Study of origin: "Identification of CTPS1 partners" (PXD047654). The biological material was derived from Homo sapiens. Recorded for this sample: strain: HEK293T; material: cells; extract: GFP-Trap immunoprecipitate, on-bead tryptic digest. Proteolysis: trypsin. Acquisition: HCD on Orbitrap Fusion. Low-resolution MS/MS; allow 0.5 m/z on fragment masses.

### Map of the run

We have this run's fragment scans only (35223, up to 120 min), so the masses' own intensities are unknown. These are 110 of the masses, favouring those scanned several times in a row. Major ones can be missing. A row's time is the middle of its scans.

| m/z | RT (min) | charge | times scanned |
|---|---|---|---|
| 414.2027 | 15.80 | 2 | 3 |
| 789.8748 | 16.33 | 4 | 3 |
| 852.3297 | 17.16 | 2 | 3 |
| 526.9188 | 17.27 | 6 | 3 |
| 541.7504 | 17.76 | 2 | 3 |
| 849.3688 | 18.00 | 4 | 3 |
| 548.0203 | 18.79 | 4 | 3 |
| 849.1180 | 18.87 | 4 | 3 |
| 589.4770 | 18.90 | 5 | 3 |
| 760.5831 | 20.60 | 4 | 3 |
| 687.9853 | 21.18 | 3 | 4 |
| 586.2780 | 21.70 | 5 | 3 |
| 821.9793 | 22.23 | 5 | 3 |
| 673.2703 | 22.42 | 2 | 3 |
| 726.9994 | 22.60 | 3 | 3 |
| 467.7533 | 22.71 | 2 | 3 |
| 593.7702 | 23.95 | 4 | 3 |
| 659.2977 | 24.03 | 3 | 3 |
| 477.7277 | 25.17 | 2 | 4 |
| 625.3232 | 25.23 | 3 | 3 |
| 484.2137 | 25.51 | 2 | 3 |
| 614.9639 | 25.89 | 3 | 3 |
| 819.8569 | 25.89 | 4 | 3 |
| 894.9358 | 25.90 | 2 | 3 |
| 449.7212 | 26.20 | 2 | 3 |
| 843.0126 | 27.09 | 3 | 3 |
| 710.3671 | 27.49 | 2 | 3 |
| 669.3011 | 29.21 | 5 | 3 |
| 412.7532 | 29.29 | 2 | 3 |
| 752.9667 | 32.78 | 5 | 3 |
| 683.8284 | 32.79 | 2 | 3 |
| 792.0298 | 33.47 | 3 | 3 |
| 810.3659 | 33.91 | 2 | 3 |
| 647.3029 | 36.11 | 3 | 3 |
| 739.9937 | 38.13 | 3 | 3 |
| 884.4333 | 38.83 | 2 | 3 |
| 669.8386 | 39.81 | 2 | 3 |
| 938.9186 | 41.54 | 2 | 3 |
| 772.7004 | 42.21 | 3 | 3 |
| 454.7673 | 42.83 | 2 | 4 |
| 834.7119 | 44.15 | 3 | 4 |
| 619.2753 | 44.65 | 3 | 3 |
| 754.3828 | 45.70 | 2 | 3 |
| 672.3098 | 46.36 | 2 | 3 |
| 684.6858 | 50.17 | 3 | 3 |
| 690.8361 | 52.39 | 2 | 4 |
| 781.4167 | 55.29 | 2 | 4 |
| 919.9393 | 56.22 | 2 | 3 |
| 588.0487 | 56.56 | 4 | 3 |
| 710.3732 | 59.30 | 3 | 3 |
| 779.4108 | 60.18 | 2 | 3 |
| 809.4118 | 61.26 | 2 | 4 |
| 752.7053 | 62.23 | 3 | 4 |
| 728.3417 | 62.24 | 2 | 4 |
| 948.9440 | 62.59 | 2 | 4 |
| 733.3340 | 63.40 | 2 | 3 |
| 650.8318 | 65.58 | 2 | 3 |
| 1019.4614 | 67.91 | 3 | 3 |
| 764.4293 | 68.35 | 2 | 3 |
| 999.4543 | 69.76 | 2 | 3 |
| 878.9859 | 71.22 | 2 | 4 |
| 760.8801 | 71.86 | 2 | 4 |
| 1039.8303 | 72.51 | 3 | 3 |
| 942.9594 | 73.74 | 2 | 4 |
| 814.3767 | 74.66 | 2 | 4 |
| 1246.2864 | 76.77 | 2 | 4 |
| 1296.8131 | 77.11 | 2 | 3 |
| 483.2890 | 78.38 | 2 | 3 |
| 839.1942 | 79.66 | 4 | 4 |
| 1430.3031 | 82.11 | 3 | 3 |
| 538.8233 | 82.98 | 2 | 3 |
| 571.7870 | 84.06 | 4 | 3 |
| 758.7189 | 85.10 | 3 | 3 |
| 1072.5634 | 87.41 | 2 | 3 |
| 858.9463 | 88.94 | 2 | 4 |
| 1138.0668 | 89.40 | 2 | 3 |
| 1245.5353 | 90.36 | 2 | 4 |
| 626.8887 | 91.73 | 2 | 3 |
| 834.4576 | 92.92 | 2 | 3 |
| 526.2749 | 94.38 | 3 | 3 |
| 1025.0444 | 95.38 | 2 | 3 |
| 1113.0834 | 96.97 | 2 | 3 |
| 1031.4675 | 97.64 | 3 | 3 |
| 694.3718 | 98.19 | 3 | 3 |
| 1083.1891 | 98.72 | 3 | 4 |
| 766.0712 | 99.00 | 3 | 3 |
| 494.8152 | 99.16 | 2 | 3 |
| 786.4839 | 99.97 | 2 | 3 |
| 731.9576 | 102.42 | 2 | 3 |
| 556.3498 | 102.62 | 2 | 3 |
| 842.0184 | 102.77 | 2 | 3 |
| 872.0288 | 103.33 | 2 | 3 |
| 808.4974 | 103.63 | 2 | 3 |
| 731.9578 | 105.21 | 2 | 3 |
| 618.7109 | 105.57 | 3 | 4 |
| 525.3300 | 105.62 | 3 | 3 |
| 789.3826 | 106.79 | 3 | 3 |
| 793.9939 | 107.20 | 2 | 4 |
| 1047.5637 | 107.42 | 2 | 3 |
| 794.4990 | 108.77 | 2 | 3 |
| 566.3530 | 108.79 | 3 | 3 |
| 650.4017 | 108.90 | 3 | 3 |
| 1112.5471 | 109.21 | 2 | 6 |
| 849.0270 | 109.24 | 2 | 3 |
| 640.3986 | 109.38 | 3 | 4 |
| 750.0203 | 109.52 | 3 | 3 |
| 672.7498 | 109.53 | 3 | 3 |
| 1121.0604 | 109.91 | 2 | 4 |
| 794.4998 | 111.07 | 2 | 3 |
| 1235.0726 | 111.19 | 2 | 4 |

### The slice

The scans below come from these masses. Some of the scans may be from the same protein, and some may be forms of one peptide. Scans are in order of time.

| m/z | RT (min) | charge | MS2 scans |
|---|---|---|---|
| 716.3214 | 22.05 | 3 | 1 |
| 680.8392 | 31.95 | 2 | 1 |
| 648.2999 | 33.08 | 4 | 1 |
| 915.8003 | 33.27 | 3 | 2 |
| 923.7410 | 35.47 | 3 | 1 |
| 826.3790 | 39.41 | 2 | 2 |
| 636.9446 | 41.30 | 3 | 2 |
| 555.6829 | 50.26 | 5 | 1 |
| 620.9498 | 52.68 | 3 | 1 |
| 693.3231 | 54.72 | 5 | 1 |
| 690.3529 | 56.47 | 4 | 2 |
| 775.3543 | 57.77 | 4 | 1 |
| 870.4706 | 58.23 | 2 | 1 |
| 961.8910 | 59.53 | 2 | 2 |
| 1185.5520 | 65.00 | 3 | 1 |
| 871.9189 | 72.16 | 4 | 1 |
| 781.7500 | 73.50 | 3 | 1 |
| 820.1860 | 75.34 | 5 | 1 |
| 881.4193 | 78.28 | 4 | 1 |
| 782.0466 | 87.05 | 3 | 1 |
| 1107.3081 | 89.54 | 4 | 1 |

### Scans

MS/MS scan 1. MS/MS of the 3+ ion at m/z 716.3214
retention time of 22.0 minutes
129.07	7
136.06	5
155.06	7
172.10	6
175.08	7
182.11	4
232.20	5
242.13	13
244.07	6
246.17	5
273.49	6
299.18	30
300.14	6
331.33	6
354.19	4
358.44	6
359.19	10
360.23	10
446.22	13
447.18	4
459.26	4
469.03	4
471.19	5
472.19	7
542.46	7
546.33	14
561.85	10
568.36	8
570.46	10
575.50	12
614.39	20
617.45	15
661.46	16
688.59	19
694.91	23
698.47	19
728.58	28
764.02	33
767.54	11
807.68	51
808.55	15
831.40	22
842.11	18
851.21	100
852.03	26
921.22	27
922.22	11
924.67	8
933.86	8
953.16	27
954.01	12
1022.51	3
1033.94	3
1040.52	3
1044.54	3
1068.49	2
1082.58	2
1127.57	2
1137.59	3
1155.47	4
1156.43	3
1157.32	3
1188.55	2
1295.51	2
Labelled peaks: no ion series assigned
Top candidate: no confident match

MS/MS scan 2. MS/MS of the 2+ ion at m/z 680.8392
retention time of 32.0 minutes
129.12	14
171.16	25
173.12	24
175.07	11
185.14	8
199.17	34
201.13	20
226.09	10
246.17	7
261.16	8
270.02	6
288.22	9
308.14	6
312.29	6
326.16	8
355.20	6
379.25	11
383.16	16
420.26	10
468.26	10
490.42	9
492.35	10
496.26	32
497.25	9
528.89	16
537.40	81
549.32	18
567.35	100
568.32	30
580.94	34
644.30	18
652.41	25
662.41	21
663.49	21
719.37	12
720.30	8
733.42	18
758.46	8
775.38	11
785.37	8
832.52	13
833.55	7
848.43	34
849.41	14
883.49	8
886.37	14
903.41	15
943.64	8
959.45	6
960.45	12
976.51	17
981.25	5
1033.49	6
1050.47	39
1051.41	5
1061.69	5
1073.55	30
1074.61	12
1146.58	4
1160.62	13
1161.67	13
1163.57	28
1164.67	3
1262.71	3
Labelled peaks:
y1 175.07
y4 420.26
y7 719.37
y8 848.43
y9 976.51
y10 1073.55
y10++ 537.40
y11 1160.62
y11++ 580.94
b2 201.13
b3 288.22
y9-NH3 959.45
b3-H2O 270.02
b5-NH3 496.26
a2 173.12
b5-NH3 isotope 497.25
y8 isotope 849.41
y10 isotope 1074.61
Top candidate: SLSPQEDALTGSR
Confidence in the match: 98%
From: Molybdenum cofactor sulfurase (MOCOS, Q96EN8)

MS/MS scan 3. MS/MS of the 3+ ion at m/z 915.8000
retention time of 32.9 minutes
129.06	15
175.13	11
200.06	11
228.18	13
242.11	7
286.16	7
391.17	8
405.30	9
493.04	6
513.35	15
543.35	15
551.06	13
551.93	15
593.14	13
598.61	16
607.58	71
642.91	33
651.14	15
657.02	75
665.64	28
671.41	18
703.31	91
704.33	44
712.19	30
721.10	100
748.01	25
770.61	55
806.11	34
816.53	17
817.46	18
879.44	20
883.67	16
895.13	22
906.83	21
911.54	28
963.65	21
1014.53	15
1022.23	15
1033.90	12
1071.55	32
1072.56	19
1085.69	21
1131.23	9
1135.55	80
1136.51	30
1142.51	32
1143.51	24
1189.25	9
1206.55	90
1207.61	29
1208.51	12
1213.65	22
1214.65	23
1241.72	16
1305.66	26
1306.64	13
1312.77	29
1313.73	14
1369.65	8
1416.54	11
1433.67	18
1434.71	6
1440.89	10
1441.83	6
Labelled peaks:
y1 175.13
y3 405.30
y6 703.31
y7 816.53
y10 1135.55
y11 1206.55
y12 1305.66
y13 1433.67
y17++ 895.13
b2 242.11
b9 1014.53
b10 1085.69
b10++ 543.35
b11 1213.65
b11++ 607.58
b12 1312.77
b12++ 657.02
b13 1440.89
b13++ 721.10
b14++ 770.61
b15++ 806.11
b19++ 1022.23
y2-H2O 286.16
b13-H2O++ 712.19
y6 isotope 704.33
y10 isotope 1136.51
y11 isotope 1207.61
y12 isotope 1306.64
b12 isotope 1313.73
y13 isotope 1434.71
b13 isotope 1441.83
Top candidate: IKEIRESTGAQVQVAGDM[Oxidation]LPNSTER
Confidence in the match: 99%
From: Poly(rC)-binding protein 1 (PCBP1, Q15365) (or a close relative)

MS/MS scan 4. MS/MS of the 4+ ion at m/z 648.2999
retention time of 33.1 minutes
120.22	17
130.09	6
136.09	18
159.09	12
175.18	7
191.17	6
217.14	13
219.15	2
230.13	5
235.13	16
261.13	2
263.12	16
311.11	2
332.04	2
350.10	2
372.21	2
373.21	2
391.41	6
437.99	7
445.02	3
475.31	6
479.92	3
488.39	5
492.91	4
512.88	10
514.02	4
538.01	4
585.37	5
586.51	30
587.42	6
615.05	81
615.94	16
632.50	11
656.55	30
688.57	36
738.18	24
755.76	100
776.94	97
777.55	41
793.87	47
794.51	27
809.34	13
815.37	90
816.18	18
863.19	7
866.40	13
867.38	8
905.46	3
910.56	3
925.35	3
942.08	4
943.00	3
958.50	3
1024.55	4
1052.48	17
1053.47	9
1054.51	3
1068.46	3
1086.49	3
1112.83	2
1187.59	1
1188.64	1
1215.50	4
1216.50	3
Labelled peaks:
y1 175.18
y4 475.31
y7++ 445.02
y8++ 488.39
y9++ 538.01
y10++ 586.51
y11++ 615.05
y12++ 688.57
y14++ 863.19
y16++ 942.08
y20+++ 776.94
y21+++ 815.37
b2 263.12
b3 350.10
b8 866.40
b9 1052.48
b10 1215.50
y8-NH3 958.50
y21-H2O+++ 809.34
a2 235.13
a9 1024.55
immonium F 120.22
immonium Y 136.09
immonium W 159.09
b8 isotope 867.38
b9 isotope 1053.47
b10 isotope 1216.50
Top candidate: FDSSDRSAWYM[Oxidation]GPVSRQEAQTR
Confidence in the match: 99%
From: Crk-like protein (CRKL, P46109)

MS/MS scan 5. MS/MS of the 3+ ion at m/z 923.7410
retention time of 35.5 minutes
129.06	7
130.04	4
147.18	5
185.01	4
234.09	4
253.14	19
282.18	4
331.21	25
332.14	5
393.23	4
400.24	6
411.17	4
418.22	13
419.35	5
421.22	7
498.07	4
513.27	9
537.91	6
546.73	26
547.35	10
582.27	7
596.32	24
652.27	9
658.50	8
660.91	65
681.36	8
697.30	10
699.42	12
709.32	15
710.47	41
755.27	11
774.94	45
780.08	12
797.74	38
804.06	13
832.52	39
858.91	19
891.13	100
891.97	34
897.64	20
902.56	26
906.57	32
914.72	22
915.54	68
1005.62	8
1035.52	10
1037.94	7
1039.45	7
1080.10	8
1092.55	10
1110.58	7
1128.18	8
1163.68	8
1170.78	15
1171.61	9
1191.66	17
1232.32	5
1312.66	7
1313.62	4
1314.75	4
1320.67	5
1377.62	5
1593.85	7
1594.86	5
Labelled peaks:
y1 147.18
y8 906.57
y10++ 582.27
y25++ 1320.67
b7 804.06
b8 891.13
b13++ 660.91
b24+++ 832.52
b12-NH3 1232.32
y23++ or b23++ 1191.66
b8 isotope 891.97
Top candidate: EEENKSSSEGGDAGNDTRNTTSDLQK
Confidence in the match: 90%
From: Hepatoma-derived growth factor-related protein 3 (HDGFL3, Q9Y3E1)

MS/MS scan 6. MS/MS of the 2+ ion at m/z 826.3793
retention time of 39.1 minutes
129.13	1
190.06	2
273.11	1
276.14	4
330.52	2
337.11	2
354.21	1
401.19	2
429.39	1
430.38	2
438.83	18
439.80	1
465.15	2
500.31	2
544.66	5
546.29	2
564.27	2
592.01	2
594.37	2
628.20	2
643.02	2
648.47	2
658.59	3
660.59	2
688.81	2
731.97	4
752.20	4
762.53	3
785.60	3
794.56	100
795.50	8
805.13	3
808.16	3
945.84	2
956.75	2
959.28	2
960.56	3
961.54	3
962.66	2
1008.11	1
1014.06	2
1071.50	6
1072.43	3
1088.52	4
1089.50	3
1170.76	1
Labelled peaks:
y9++ 438.83
y14++ 731.97
b1 190.06
b4 564.27
y11-NH3 1071.50
y11-NH3 isotope 1072.43
Top candidate: [Acetyl]-M[Oxidation]FQVPDSEGGRAGSR
Confidence in the match: 99%
From: Jupiter microtubule associated homolog 2 (JPT2, Q9H910)

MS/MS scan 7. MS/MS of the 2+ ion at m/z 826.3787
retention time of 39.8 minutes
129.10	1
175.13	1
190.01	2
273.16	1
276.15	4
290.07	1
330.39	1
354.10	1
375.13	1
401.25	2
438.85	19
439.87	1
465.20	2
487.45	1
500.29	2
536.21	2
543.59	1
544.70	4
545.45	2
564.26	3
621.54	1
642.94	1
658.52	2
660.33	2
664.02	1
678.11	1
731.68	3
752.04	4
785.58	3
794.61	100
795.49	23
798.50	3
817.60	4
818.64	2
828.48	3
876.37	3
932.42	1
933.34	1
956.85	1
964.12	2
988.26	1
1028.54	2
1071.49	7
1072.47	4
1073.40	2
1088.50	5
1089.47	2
Same precursor as scan 6. Shared peaks include scan 6's b1, b4 and y9++.
Labelled peaks:
y1 175.13
y7 660.33
y9 876.37
y9++ 438.85
y11++ 544.70
b1 190.01
b3 465.20
b4 564.26
y11-NH3 1071.49
precursor-H2O++ 817.60
y11-NH3 isotope 1072.47
Top candidate: [Acetyl]-M[Oxidation]FQVPDSEGGRAGSR
Confidence in the match: 99%
From: Jupiter microtubule associated homolog 2 (JPT2, Q9H910)

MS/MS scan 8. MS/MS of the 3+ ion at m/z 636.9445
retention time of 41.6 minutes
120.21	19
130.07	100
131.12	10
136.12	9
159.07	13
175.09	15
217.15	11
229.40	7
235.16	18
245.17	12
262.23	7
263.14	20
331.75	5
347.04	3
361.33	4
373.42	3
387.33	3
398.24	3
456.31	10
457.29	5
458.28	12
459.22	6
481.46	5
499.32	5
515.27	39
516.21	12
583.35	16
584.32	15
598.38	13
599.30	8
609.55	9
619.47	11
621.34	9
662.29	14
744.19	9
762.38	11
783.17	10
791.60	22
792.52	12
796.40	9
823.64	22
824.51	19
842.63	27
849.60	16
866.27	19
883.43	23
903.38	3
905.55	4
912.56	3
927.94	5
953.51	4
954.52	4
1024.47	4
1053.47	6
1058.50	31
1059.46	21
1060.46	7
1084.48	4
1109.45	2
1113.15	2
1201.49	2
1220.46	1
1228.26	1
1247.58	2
Relative to scan 4, the neutral mass is about 681.36 Da lighter. Shared peaks include scan 4's b2, b8 and y1.
Labelled peaks:
y1 175.09
y2 262.23
y3 361.33
y4 458.28
y5 515.27
y6 662.29
y6++ 331.75
y10 1201.49
b2 263.14
b7++ 398.24
b8 866.27
b9 1084.48
b10 1247.58
a2 235.16
y2-NH3 or b2-H2O 245.17
immonium Y 136.12
y5 isotope 516.21
Top candidate: FDSSDRSAW[Dioxidation]YM[Oxidation]GPVSR
Confidence in the match: 90%
From: Crk-like protein (CRKL, P46109)

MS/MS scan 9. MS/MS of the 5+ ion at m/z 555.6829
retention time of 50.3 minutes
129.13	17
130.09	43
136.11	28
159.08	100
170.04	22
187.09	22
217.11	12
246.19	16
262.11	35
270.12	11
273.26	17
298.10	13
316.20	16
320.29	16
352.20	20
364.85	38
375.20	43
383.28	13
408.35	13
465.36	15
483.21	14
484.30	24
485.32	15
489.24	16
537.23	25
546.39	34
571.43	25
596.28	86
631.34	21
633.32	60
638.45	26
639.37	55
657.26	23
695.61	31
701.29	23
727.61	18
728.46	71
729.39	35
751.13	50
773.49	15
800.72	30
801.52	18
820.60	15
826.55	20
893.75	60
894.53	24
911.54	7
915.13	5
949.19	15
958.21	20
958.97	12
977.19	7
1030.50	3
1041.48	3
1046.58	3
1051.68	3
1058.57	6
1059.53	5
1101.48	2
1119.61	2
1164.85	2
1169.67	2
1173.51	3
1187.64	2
Labelled peaks:
y2 246.19
y3 383.28
y4 484.30
y5 631.34
y5++ 316.20
y6 728.46
y6++ 364.85
y13++ 751.13
y14++ 800.72
y16++ 893.75
y17++ 958.21
y17+++ 639.37
y18+++ 701.29
b2 262.11
b3 375.20
b4 489.24
b5 546.39
b9 1046.58
y1-H2O 129.13
y1-NH3 130.09
y17-H2O++ 949.19
b6-NH3 657.26
b21-H2O++ 1187.64
y16+++ or b16+++ 596.28
immonium W 159.08
y6 isotope 729.39
Top candidate: M[Oxidation]NINGQWEGEVNGRKGLFPFTHVK
Confidence in the match: 99%
From: Crk-like protein (CRKL, P46109)

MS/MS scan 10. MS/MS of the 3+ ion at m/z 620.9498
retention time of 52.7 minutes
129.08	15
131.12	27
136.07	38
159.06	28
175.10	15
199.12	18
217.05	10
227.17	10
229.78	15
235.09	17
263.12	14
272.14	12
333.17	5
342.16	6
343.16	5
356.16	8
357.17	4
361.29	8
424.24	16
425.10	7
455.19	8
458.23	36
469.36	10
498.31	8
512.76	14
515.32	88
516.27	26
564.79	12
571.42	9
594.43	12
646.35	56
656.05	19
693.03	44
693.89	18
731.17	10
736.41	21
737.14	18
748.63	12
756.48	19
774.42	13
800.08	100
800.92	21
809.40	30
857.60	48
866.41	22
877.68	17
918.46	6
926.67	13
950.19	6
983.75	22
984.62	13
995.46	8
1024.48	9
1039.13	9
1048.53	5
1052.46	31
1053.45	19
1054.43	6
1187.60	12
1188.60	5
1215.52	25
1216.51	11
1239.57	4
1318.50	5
Relative to scan 8, the neutral mass is about 47.98 Da lighter. Shared peaks include that scan's b2, b8, y1, y3, y4 and y5.
Labelled peaks:
y1 175.10
y3 361.29
y4 458.23
y4++ 229.78
y5 515.32
y6 646.35
y7 809.40
y8 995.46
y13++ 756.48
y14++ 800.08
y15++ 857.60
b2 263.12
b8 866.41
b9 1052.46
b10 1215.52
y9-H2O 1048.53
b3-NH3 333.17
a2 235.09
immonium Y 136.07
immonium W 159.06
y5 isotope 516.27
b9 isotope 1053.45
b10 isotope 1216.51
Top candidate: FDSSDRSAWYMGPVSR
Confidence in the match: 99%
From: Crk-like protein (CRKL, P46109)

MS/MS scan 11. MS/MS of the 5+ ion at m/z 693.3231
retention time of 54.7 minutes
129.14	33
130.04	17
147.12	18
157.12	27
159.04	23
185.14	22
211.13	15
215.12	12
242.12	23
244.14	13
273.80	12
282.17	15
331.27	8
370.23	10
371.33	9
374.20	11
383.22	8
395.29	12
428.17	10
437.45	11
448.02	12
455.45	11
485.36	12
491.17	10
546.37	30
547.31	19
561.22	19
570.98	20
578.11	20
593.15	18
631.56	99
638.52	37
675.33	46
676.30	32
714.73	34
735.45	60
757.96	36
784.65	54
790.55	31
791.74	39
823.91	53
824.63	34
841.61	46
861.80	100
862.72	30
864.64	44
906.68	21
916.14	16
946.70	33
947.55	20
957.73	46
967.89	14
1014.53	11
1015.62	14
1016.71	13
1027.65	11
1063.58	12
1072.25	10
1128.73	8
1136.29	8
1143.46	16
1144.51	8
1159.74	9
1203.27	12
Labelled peaks:
y2 331.27
y4 546.37
y4++ 273.80
y5 675.33
y7++ 437.45
y12++ 735.45
y14++ 864.64
y15++ 957.73
y17+++ 714.73
y18++ 1136.29
y18+++ 757.96
b2 242.12
b3 370.23
b10 1063.58
b20+++ 791.74
y1-H2O 157.12
immonium W 159.04
Top candidate: IQQFDDGGSDEEDIWEEKHIAFTPESQRR
Confidence in the match: 99%
From: Serine/threonine-protein phosphatase 6 regulatory subunit 3 (PPP6R3, Q5H9R7)

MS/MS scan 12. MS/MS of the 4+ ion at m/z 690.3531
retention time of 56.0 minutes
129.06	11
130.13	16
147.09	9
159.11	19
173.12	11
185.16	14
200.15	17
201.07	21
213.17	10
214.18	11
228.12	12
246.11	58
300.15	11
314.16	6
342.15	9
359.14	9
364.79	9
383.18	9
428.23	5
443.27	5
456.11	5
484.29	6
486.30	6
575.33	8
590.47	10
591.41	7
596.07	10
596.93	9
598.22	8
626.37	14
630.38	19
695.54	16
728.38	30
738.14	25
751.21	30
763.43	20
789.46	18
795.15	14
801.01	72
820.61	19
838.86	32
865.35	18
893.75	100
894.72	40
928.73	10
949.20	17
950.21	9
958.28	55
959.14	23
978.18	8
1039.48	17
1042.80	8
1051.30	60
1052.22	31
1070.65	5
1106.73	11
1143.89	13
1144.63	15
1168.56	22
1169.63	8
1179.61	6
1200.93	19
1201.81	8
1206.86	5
Compared with scan 9, the neutral mass is about 15.99 Da lighter. Recurring here: that scan's y3, y4, y6, y6++, y13++, y16++ and y17++. Shifted by that mass: scan 9's b3 to 359.14.
Labelled peaks:
y1 147.09
y3 383.18
y4 484.29
y6 728.38
y6++ 364.79
y13++ 751.21
y15++ 865.35
y16++ 893.75
y16+++ 596.07
y17++ 958.28
y18++ 1051.30
y20++ 1143.89
y21++ 1200.93
b3 359.14
y1-H2O 129.06
y1-NH3 130.13
y17-H2O++ 949.20
b3-NH3 342.15
b4-NH3 456.11
b21-H2O++ 1179.61
y2-H2O or b2-H2O 228.12
y2 or b2 246.11
y22+++ or b22+++ 838.86
immonium W 159.11
Top candidate: MNINGQWEGEVNGRKGLFPFTHVK
Confidence in the match: 99%
From: Crk-like protein (CRKL, P46109)

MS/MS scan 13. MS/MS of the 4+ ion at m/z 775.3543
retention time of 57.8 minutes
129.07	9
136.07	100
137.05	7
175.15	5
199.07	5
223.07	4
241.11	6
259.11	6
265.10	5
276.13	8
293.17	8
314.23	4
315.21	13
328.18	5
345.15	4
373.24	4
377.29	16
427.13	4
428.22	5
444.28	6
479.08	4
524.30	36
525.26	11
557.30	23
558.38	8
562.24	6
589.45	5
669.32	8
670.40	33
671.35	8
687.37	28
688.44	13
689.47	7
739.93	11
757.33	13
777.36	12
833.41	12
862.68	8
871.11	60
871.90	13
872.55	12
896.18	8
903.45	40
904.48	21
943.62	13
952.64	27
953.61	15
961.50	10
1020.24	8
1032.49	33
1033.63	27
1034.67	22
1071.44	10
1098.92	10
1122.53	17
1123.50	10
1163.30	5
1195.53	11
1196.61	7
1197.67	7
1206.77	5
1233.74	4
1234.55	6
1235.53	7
Labelled peaks:
y1 175.15
y2 276.13
y3 377.29
y4 524.30
y5 687.37
y7 903.45
y8 1032.49
y9 1195.53
b3 373.24
b4 444.28
b5 557.30
b6 670.40
b7 833.41
b8 961.50
b11 1233.74
b15++ 871.11
b16++ 952.64
b18++ 1098.92
b19++ 1163.30
y2-NH3 259.11
y5-H2O 669.32
y6-NH3 757.33
b2-NH3 241.11
b4-NH3 427.13
a3 345.15
b16-H2O++ or b8-H2O 943.62
immonium Y 136.07
y4 isotope 525.26
b5 isotope 558.38
b6 isotope 671.35
y5 isotope 688.44
y7 isotope 904.48
y8 isotope 1033.63
y9 isotope 1196.61
Top candidate: KEDALLYQSKGYNDDYYEESYFTTR
Confidence in the match: 99%
From: Emerin (EMD, P50402)

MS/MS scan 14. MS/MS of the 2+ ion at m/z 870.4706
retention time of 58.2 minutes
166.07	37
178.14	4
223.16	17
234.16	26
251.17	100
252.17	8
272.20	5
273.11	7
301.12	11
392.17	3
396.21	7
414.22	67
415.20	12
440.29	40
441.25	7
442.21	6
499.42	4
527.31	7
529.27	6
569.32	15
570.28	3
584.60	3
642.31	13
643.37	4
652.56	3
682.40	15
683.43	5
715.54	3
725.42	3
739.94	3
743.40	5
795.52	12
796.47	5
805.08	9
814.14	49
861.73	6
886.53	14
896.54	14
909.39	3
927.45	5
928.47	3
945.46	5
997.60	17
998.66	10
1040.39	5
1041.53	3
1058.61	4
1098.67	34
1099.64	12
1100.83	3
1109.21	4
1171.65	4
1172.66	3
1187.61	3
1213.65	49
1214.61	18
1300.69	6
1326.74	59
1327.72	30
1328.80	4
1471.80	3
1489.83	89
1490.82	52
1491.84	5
Labelled peaks:
y2 272.20
y4 440.29
y5 569.32
y6 682.40
y7 795.52
y8 896.54
y9 997.60
y10 1098.67
y11 1213.65
y12 1326.74
y13 1489.83
y14++ 814.14
b2 251.17
b3 414.22
b4 527.31
b5 642.31
b6 743.40
b8 945.46
b9 1058.61
b10 1171.65
b11 1300.69
y13-H2O 1471.80
y14-H2O++ 805.08
b2-NH3 234.16
b3-H2O 396.21
b6-H2O 725.42
b8-H2O 927.45
a2 223.16
a6 715.54
precursor-H2O++ 861.73
b3 isotope 415.20
y4 isotope 441.25
y5 isotope 570.28
b5 isotope 643.37
y6 isotope 683.43
y7 isotope 796.47
y9 isotope 998.66
y10 isotope 1099.64
b10 isotope 1172.66
y11 isotope 1214.61
y12 isotope 1327.72
y13 isotope 1490.82
Top candidate: IHYLDTTTLIEPAPR
Confidence in the match: 99%
From: Crk-like protein (CRKL, P46109)

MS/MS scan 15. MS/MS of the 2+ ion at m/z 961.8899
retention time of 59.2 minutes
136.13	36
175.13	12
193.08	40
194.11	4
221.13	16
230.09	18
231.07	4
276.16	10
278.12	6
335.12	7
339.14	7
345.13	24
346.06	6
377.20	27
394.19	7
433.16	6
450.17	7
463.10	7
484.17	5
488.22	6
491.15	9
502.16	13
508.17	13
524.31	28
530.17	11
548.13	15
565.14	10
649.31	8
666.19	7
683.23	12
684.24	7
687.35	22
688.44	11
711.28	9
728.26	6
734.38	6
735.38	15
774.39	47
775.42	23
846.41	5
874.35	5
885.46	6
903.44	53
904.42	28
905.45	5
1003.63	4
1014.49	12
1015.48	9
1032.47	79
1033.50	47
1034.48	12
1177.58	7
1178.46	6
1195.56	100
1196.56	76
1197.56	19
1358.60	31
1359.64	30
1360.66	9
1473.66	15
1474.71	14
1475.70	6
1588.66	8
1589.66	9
Against scan 13, this peptide measures about 1175.62 Da lighter. The peaks in common include scan 13's y1, y2, y3, y4, y5, y7, y8 and y9.
Labelled peaks:
y1 175.13
y2 276.16
y3 377.20
y4 524.31
y5 687.35
y6 774.39
y7 903.44
y8 1032.47
y9 1195.56
y10 1358.60
y11 1473.66
y12 1588.66
b2 221.13
b3 335.12
b4 450.17
b5 565.14
b6 728.26
y7-H2O 885.46
y8-H2O 1014.49
y9-H2O 1177.58
b4-NH3 433.16
b5-NH3 548.13
b6-NH3 711.28
b7-NH3 874.35
a2 193.08
immonium Y 136.13
y5 isotope 688.44
y6 isotope 775.42
y7 isotope 904.42
y8 isotope 1033.50
y9 isotope 1196.56
y10 isotope 1359.64
y11 isotope 1474.71
y12 isotope 1589.66
Top candidate: GYNDDYYEESYFTTR
Confidence in the match: 99%
From: Emerin (EMD, P50402)

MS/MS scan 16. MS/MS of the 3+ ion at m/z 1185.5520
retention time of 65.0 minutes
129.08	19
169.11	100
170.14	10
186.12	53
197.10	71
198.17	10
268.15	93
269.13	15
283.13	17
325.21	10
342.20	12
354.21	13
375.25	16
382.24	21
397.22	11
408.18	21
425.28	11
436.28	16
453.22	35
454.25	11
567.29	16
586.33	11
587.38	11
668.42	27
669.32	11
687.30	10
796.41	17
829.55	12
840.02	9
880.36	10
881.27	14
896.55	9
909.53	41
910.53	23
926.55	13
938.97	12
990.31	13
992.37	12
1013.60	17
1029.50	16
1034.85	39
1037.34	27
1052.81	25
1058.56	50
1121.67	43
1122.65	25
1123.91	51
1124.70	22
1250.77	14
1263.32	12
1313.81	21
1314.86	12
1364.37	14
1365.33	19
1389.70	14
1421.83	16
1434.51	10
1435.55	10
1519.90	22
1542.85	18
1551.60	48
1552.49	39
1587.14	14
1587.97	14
Labelled peaks:
y3 397.22
y5 567.29
y6 668.42
y7 796.41
y8 909.53
y10 1121.67
y11 1250.77
y15++ 880.36
y15+++ 587.38
y21++ 1263.32
y22++ 1313.81
y23++ 1364.37
y26++ 1551.60
y26+++ 1034.85
y27++ 1587.14
y27+++ 1058.56
y29+++ 1123.91
b2 186.12
b3 283.13
b4 382.24
b5 453.22
b10 1029.50
y1-H2O 129.08
b2-NH3 169.11
b5-NH3 436.28
a4 354.21
a5 425.28
a13 1389.70
b5 isotope 454.25
y6 isotope 669.32
y8 isotope 910.53
y10 isotope 1122.65
Top candidate: GQPVAPYNTTQFLM[Oxidation]DDHDQEEPDLKTGLYSK with an M+1 precursor
Confidence in the match: 60%
Other possibilities: GQPVAPYN[Deamidated]TTQFLM[Oxidation]DDHDQEEPDLKTGLYSK (prob. 15%); GQPVAPYNTTQ[Deamidated]FLM[Oxidation]DDHDQEEPDLKTGLYSK (prob. 10%); GQPVAPYNTTQFLM[Oxidation]DDHDQ[Deamidated]EEPDLKTGLYSK (prob. 10%)
From: Protein HEXIM1 (HEXIM1, O94992)

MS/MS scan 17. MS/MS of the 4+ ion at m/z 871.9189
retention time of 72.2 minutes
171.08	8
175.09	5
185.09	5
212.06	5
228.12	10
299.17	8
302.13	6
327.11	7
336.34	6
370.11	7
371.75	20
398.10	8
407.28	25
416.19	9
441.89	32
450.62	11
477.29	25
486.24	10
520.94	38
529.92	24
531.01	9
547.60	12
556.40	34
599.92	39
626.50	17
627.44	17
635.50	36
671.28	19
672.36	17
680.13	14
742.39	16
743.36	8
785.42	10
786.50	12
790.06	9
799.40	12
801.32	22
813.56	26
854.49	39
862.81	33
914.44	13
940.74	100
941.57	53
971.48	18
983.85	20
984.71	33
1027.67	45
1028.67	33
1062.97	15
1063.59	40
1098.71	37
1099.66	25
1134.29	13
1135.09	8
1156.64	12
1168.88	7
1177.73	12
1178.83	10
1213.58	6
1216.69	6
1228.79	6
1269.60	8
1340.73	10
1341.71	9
Labelled peaks:
y1 175.09
y20++ 984.71
y28+++ 862.81
b4 416.19
b7 671.28
b7++ 336.34
b8 742.39
b8++ 371.75
b9 813.56
b9++ 407.28
b10++ 450.62
b11 971.48
b11++ 486.24
b12++ 529.92
b14 1216.69
b29++ 1228.79
b3-H2O 327.11
b4-H2O 398.10
b15-H2O 1269.60
b16-H2O 1340.73
b26-H2O++ 1062.97
b16++ or y21-H2O+++ 680.13
a9 or y7-H2O 785.42
b8 isotope 743.36
Top candidate: RSTAPSAAASASASAAASSPAGGGAEALELLEHCGVCR
Confidence in the match: 99%
From: Transcription intermediary factor 1-beta (TRIM28, Q13263)

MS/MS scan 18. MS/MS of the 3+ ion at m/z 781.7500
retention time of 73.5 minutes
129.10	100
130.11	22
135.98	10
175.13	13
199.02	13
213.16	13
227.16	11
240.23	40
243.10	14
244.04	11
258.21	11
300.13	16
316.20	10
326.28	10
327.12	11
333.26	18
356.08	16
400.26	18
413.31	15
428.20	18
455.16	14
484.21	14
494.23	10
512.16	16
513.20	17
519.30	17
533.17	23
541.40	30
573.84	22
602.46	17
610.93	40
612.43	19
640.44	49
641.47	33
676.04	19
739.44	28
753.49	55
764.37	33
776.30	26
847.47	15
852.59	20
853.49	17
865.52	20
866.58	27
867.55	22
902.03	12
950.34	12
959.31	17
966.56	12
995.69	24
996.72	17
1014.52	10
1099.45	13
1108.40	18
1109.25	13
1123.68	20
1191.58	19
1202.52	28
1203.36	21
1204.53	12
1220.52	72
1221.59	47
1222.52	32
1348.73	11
Labelled peaks:
y1 175.13
y3 333.26
y4 519.30
y6 865.52
y9 1220.52
y10 1348.73
y13++ 852.59
y14++ 902.03
y18++ 1108.40
b4 428.20
b5 541.40
b6 640.44
b7 753.49
b8 866.58
b9 995.69
b10 1123.68
y3-NH3 316.20
y9-H2O 1202.52
a4 400.26
a6 612.43
y9++ or b11++ 610.93
y11++ or y18+++ 739.44
b9 isotope 996.72
y9-H2O isotope 1203.36
y9 isotope 1221.59
Top candidate: KGEILVIIEKPEEQW[Dioxidation]WSAR
Confidence in the match: 80%
Other possibilities: KGEILVIIEKPEEQWW[Dioxidation]SAR (prob. 5%); something unlisted (prob. 15%)
From: Crk-like protein (CRKL, P46109)

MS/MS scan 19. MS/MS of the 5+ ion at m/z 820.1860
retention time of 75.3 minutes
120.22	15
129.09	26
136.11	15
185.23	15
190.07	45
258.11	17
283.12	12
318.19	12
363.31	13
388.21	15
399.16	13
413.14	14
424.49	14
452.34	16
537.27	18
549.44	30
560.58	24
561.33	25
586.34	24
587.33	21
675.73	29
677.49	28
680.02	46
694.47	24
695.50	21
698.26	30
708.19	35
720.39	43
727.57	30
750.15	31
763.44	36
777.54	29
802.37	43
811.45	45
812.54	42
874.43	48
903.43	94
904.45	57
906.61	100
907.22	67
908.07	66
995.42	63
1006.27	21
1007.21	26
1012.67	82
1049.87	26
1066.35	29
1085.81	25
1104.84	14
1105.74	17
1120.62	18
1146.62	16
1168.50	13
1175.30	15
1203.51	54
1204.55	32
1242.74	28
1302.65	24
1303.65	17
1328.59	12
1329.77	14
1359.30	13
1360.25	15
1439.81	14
Labelled peaks:
y3 363.31
y4 549.44
y5 677.49
y7 903.43
y7++ 452.34
y9 1146.62
y10 1203.51
y11 1302.65
y12 1439.81
y12++ 720.39
y19++ 1104.84
y20++ 1168.50
y22+++ 874.43
y23++ 1359.30
y23+++ 906.61
b1 190.07
b2 318.19
b10 1120.62
b23++ 1329.77
immonium F 120.22
y7 isotope 904.45
y10 isotope 1204.55
y11 isotope 1303.65
Top candidate: [Acetyl]-M[Oxidation]QEKDASSQGFLPHFQHFATQAIHVGQDPEQWTSR
Confidence in the match: 99%
From: Cystathionine gamma-lyase (CTH, P32929)

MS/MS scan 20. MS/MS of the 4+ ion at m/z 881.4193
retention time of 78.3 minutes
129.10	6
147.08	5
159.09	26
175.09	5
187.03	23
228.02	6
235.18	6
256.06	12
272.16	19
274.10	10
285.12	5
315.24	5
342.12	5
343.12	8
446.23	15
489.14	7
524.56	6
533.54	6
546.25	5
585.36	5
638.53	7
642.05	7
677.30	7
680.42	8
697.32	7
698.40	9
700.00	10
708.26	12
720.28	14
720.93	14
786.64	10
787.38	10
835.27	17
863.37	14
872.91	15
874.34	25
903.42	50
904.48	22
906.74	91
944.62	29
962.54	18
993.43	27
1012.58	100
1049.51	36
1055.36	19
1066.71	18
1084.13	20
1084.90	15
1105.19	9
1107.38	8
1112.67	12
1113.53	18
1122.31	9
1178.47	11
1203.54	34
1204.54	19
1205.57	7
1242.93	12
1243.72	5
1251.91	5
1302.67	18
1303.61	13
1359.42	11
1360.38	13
Against scan 19, this peptide measures about 574.25 Da lighter. Shared peaks include scan 19's y5, y10, y11 and y12++. Moved by the same mass: that scan's b10 to 546.25 (b6 here).
Labelled peaks:
y1 175.09
y5 677.30
y10 1203.54
y11 1302.67
y12++ 720.28
y17++ 962.54
y17+++ 642.05
y25+++ 993.43
y28+++ 1084.13
b2 187.03
b3 274.10
b5 489.14
b6 546.25
b3-H2O 256.06
b4-H2O 343.12
y22+++ or b24+++ 874.34
y7 or b9 903.42
y23+++ or b25+++ 906.74
y26+++ or a10 1012.58
y23++ or b25++ 1359.42
immonium W 159.09
y10 isotope 1204.54
y11 isotope 1303.61
Top candidate: DASSQGFLPHFQHFATQAIHVGQDPEQWTSR
Confidence in the match: 99%
From: Cystathionine gamma-lyase (CTH, P32929)

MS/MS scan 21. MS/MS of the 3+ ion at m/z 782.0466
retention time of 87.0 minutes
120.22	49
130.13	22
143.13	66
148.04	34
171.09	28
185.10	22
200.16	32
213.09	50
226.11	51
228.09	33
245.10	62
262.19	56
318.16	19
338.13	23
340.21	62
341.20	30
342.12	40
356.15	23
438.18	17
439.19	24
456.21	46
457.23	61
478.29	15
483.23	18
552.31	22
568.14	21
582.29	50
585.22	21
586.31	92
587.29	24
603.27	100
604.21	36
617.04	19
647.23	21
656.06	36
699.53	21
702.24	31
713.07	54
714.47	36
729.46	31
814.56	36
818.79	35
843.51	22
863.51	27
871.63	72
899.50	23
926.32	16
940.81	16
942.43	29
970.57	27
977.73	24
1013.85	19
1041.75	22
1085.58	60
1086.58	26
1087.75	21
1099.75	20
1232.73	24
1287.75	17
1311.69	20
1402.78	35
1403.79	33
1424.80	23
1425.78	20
Labelled peaks:
y1 148.04
y2 262.19
y5 603.27
y8 942.43
y17++ 1013.85
b2 171.09
b3 318.16
b8 899.50
b11 1287.75
b12 1402.78
b12++ 702.24
b14++ 814.56
b15++ 871.63
b17++ 977.73
y1-H2O 130.13
y5-H2O 585.22
a2 143.13
immonium F 120.22
y5 isotope 604.21
b12 isotope 1403.79
Top candidate: GLFPFTHVKIFDPQNPDENE
Confidence in the match: 99%
From: Crk-like protein (CRKL, P46109)

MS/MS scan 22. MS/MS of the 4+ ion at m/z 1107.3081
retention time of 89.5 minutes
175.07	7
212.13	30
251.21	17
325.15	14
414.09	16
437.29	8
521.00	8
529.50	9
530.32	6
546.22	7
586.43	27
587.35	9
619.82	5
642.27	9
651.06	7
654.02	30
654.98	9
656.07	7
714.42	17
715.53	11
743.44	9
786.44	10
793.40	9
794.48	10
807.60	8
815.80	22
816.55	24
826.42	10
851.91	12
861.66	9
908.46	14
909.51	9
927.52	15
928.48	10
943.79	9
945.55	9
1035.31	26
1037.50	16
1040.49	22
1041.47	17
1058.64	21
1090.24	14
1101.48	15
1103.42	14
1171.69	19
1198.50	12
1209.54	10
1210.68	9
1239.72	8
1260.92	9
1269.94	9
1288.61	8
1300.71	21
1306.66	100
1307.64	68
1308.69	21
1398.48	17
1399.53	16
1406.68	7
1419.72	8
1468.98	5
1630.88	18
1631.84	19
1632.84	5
Labelled peaks:
y1 175.07
y3 437.29
y6 793.40
y7 908.46
y8 1037.50
y10 1209.54
y11 1306.66
y11++ 654.02
y12 1419.72
y14 1630.88
b2 251.21
b5 642.27
b6 743.44
b8 945.55
b9 1058.64
b10 1171.69
b10++ 586.43
b11 1300.71
b11++ 651.06
b13 1468.98
b15++ 861.66
b18++ 1035.31
b23++ 1269.94
b26++ 1398.48
y11-H2O 1288.61
b7-H2O 826.42
b8-H2O 927.52
b9-H2O or b29+++ 1040.49
y7 isotope 909.51
b8-H2O isotope 928.48
y10 isotope 1210.68
y11 isotope 1307.64
y14 isotope 1631.84
Top candidate: IHYLDTTTLIEPAPRYPSPPMGSVSAPNLPTAEDNLEYVR with an M+1 precursor
Confidence in the match: 90%
From: Crk-like protein (CRKL, P46109)

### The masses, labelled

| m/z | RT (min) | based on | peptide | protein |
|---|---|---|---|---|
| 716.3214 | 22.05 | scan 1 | unlabelled | - |
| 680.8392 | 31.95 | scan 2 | SLSPQEDALTGSR | MOCOS |
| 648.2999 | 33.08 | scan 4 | FDSSDRSAWYM[Oxidation]GPVSRQEAQTR | CRKL |
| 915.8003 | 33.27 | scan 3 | IKEIRESTGAQVQVAGDM[Oxidation]LPNSTER | PCBP1 (or a close relative) |
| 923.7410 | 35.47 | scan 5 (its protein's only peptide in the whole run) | EEENKSSSEGGDAGNDTRNTTSDLQK | HDGFL3 (rests on one peptide) |
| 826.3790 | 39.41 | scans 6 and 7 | [Acetyl]-M[Oxidation]FQVPDSEGGRAGSR | JPT2 |
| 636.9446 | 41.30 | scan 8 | FDSSDRSAW[Dioxidation]YM[Oxidation]GPVSR | CRKL |
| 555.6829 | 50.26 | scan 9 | M[Oxidation]NINGQWEGEVNGRKGLFPFTHVK | CRKL |
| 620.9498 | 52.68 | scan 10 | FDSSDRSAWYMGPVSR | CRKL |
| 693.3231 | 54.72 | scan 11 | IQQFDDGGSDEEDIWEEKHIAFTPESQRR | PPP6R3 |
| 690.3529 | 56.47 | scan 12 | MNINGQWEGEVNGRKGLFPFTHVK | CRKL |
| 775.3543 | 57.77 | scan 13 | KEDALLYQSKGYNDDYYEESYFTTR | EMD |
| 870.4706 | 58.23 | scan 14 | IHYLDTTTLIEPAPR | CRKL |
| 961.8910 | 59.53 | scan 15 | GYNDDYYEESYFTTR | EMD |
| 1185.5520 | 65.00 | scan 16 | GQPVAPYNTTQFLM[Oxidation]DDHDQEEPDLKTGLYSK with an M+1 precursor (uncertain) | HEXIM1 |
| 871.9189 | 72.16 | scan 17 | RSTAPSAAASASASAAASSPAGGGAEALELLEHCGVCR | TRIM28 |
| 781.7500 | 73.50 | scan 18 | KGEILVIIEKPEEQW[Dioxidation]WSAR (site uncertain) | CRKL |
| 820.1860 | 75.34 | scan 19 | [Acetyl]-M[Oxidation]QEKDASSQGFLPHFQHFATQAIHVGQDPEQWTSR | CTH |
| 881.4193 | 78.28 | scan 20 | DASSQGFLPHFQHFATQAIHVGQDPEQWTSR | CTH |
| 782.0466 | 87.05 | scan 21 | GLFPFTHVKIFDPQNPDENE | CRKL |
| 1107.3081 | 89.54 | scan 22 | IHYLDTTTLIEPAPRYPSPPMGSVSAPNLPTAEDNLEYVR with an M+1 precursor | CRKL |

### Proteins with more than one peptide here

- Scans 4, 8, 9, 10, 12, 14, 18, 21 and 22: 7 peptides of Crk-like protein (CRKL, P46109). These scans cover residues 6-27, 90-129, 146-164 and 269-303 of its 303 residues.
- Scans 13 and 15: 2 peptides of Emerin (EMD, P50402). These scans cover residues 79-103 of its 254 residues.
- Scans 19 and 20: 2 peptides of Cystathionine gamma-lyase (CTH, P32929). These scans cover residues 1-35 of its 405 residues.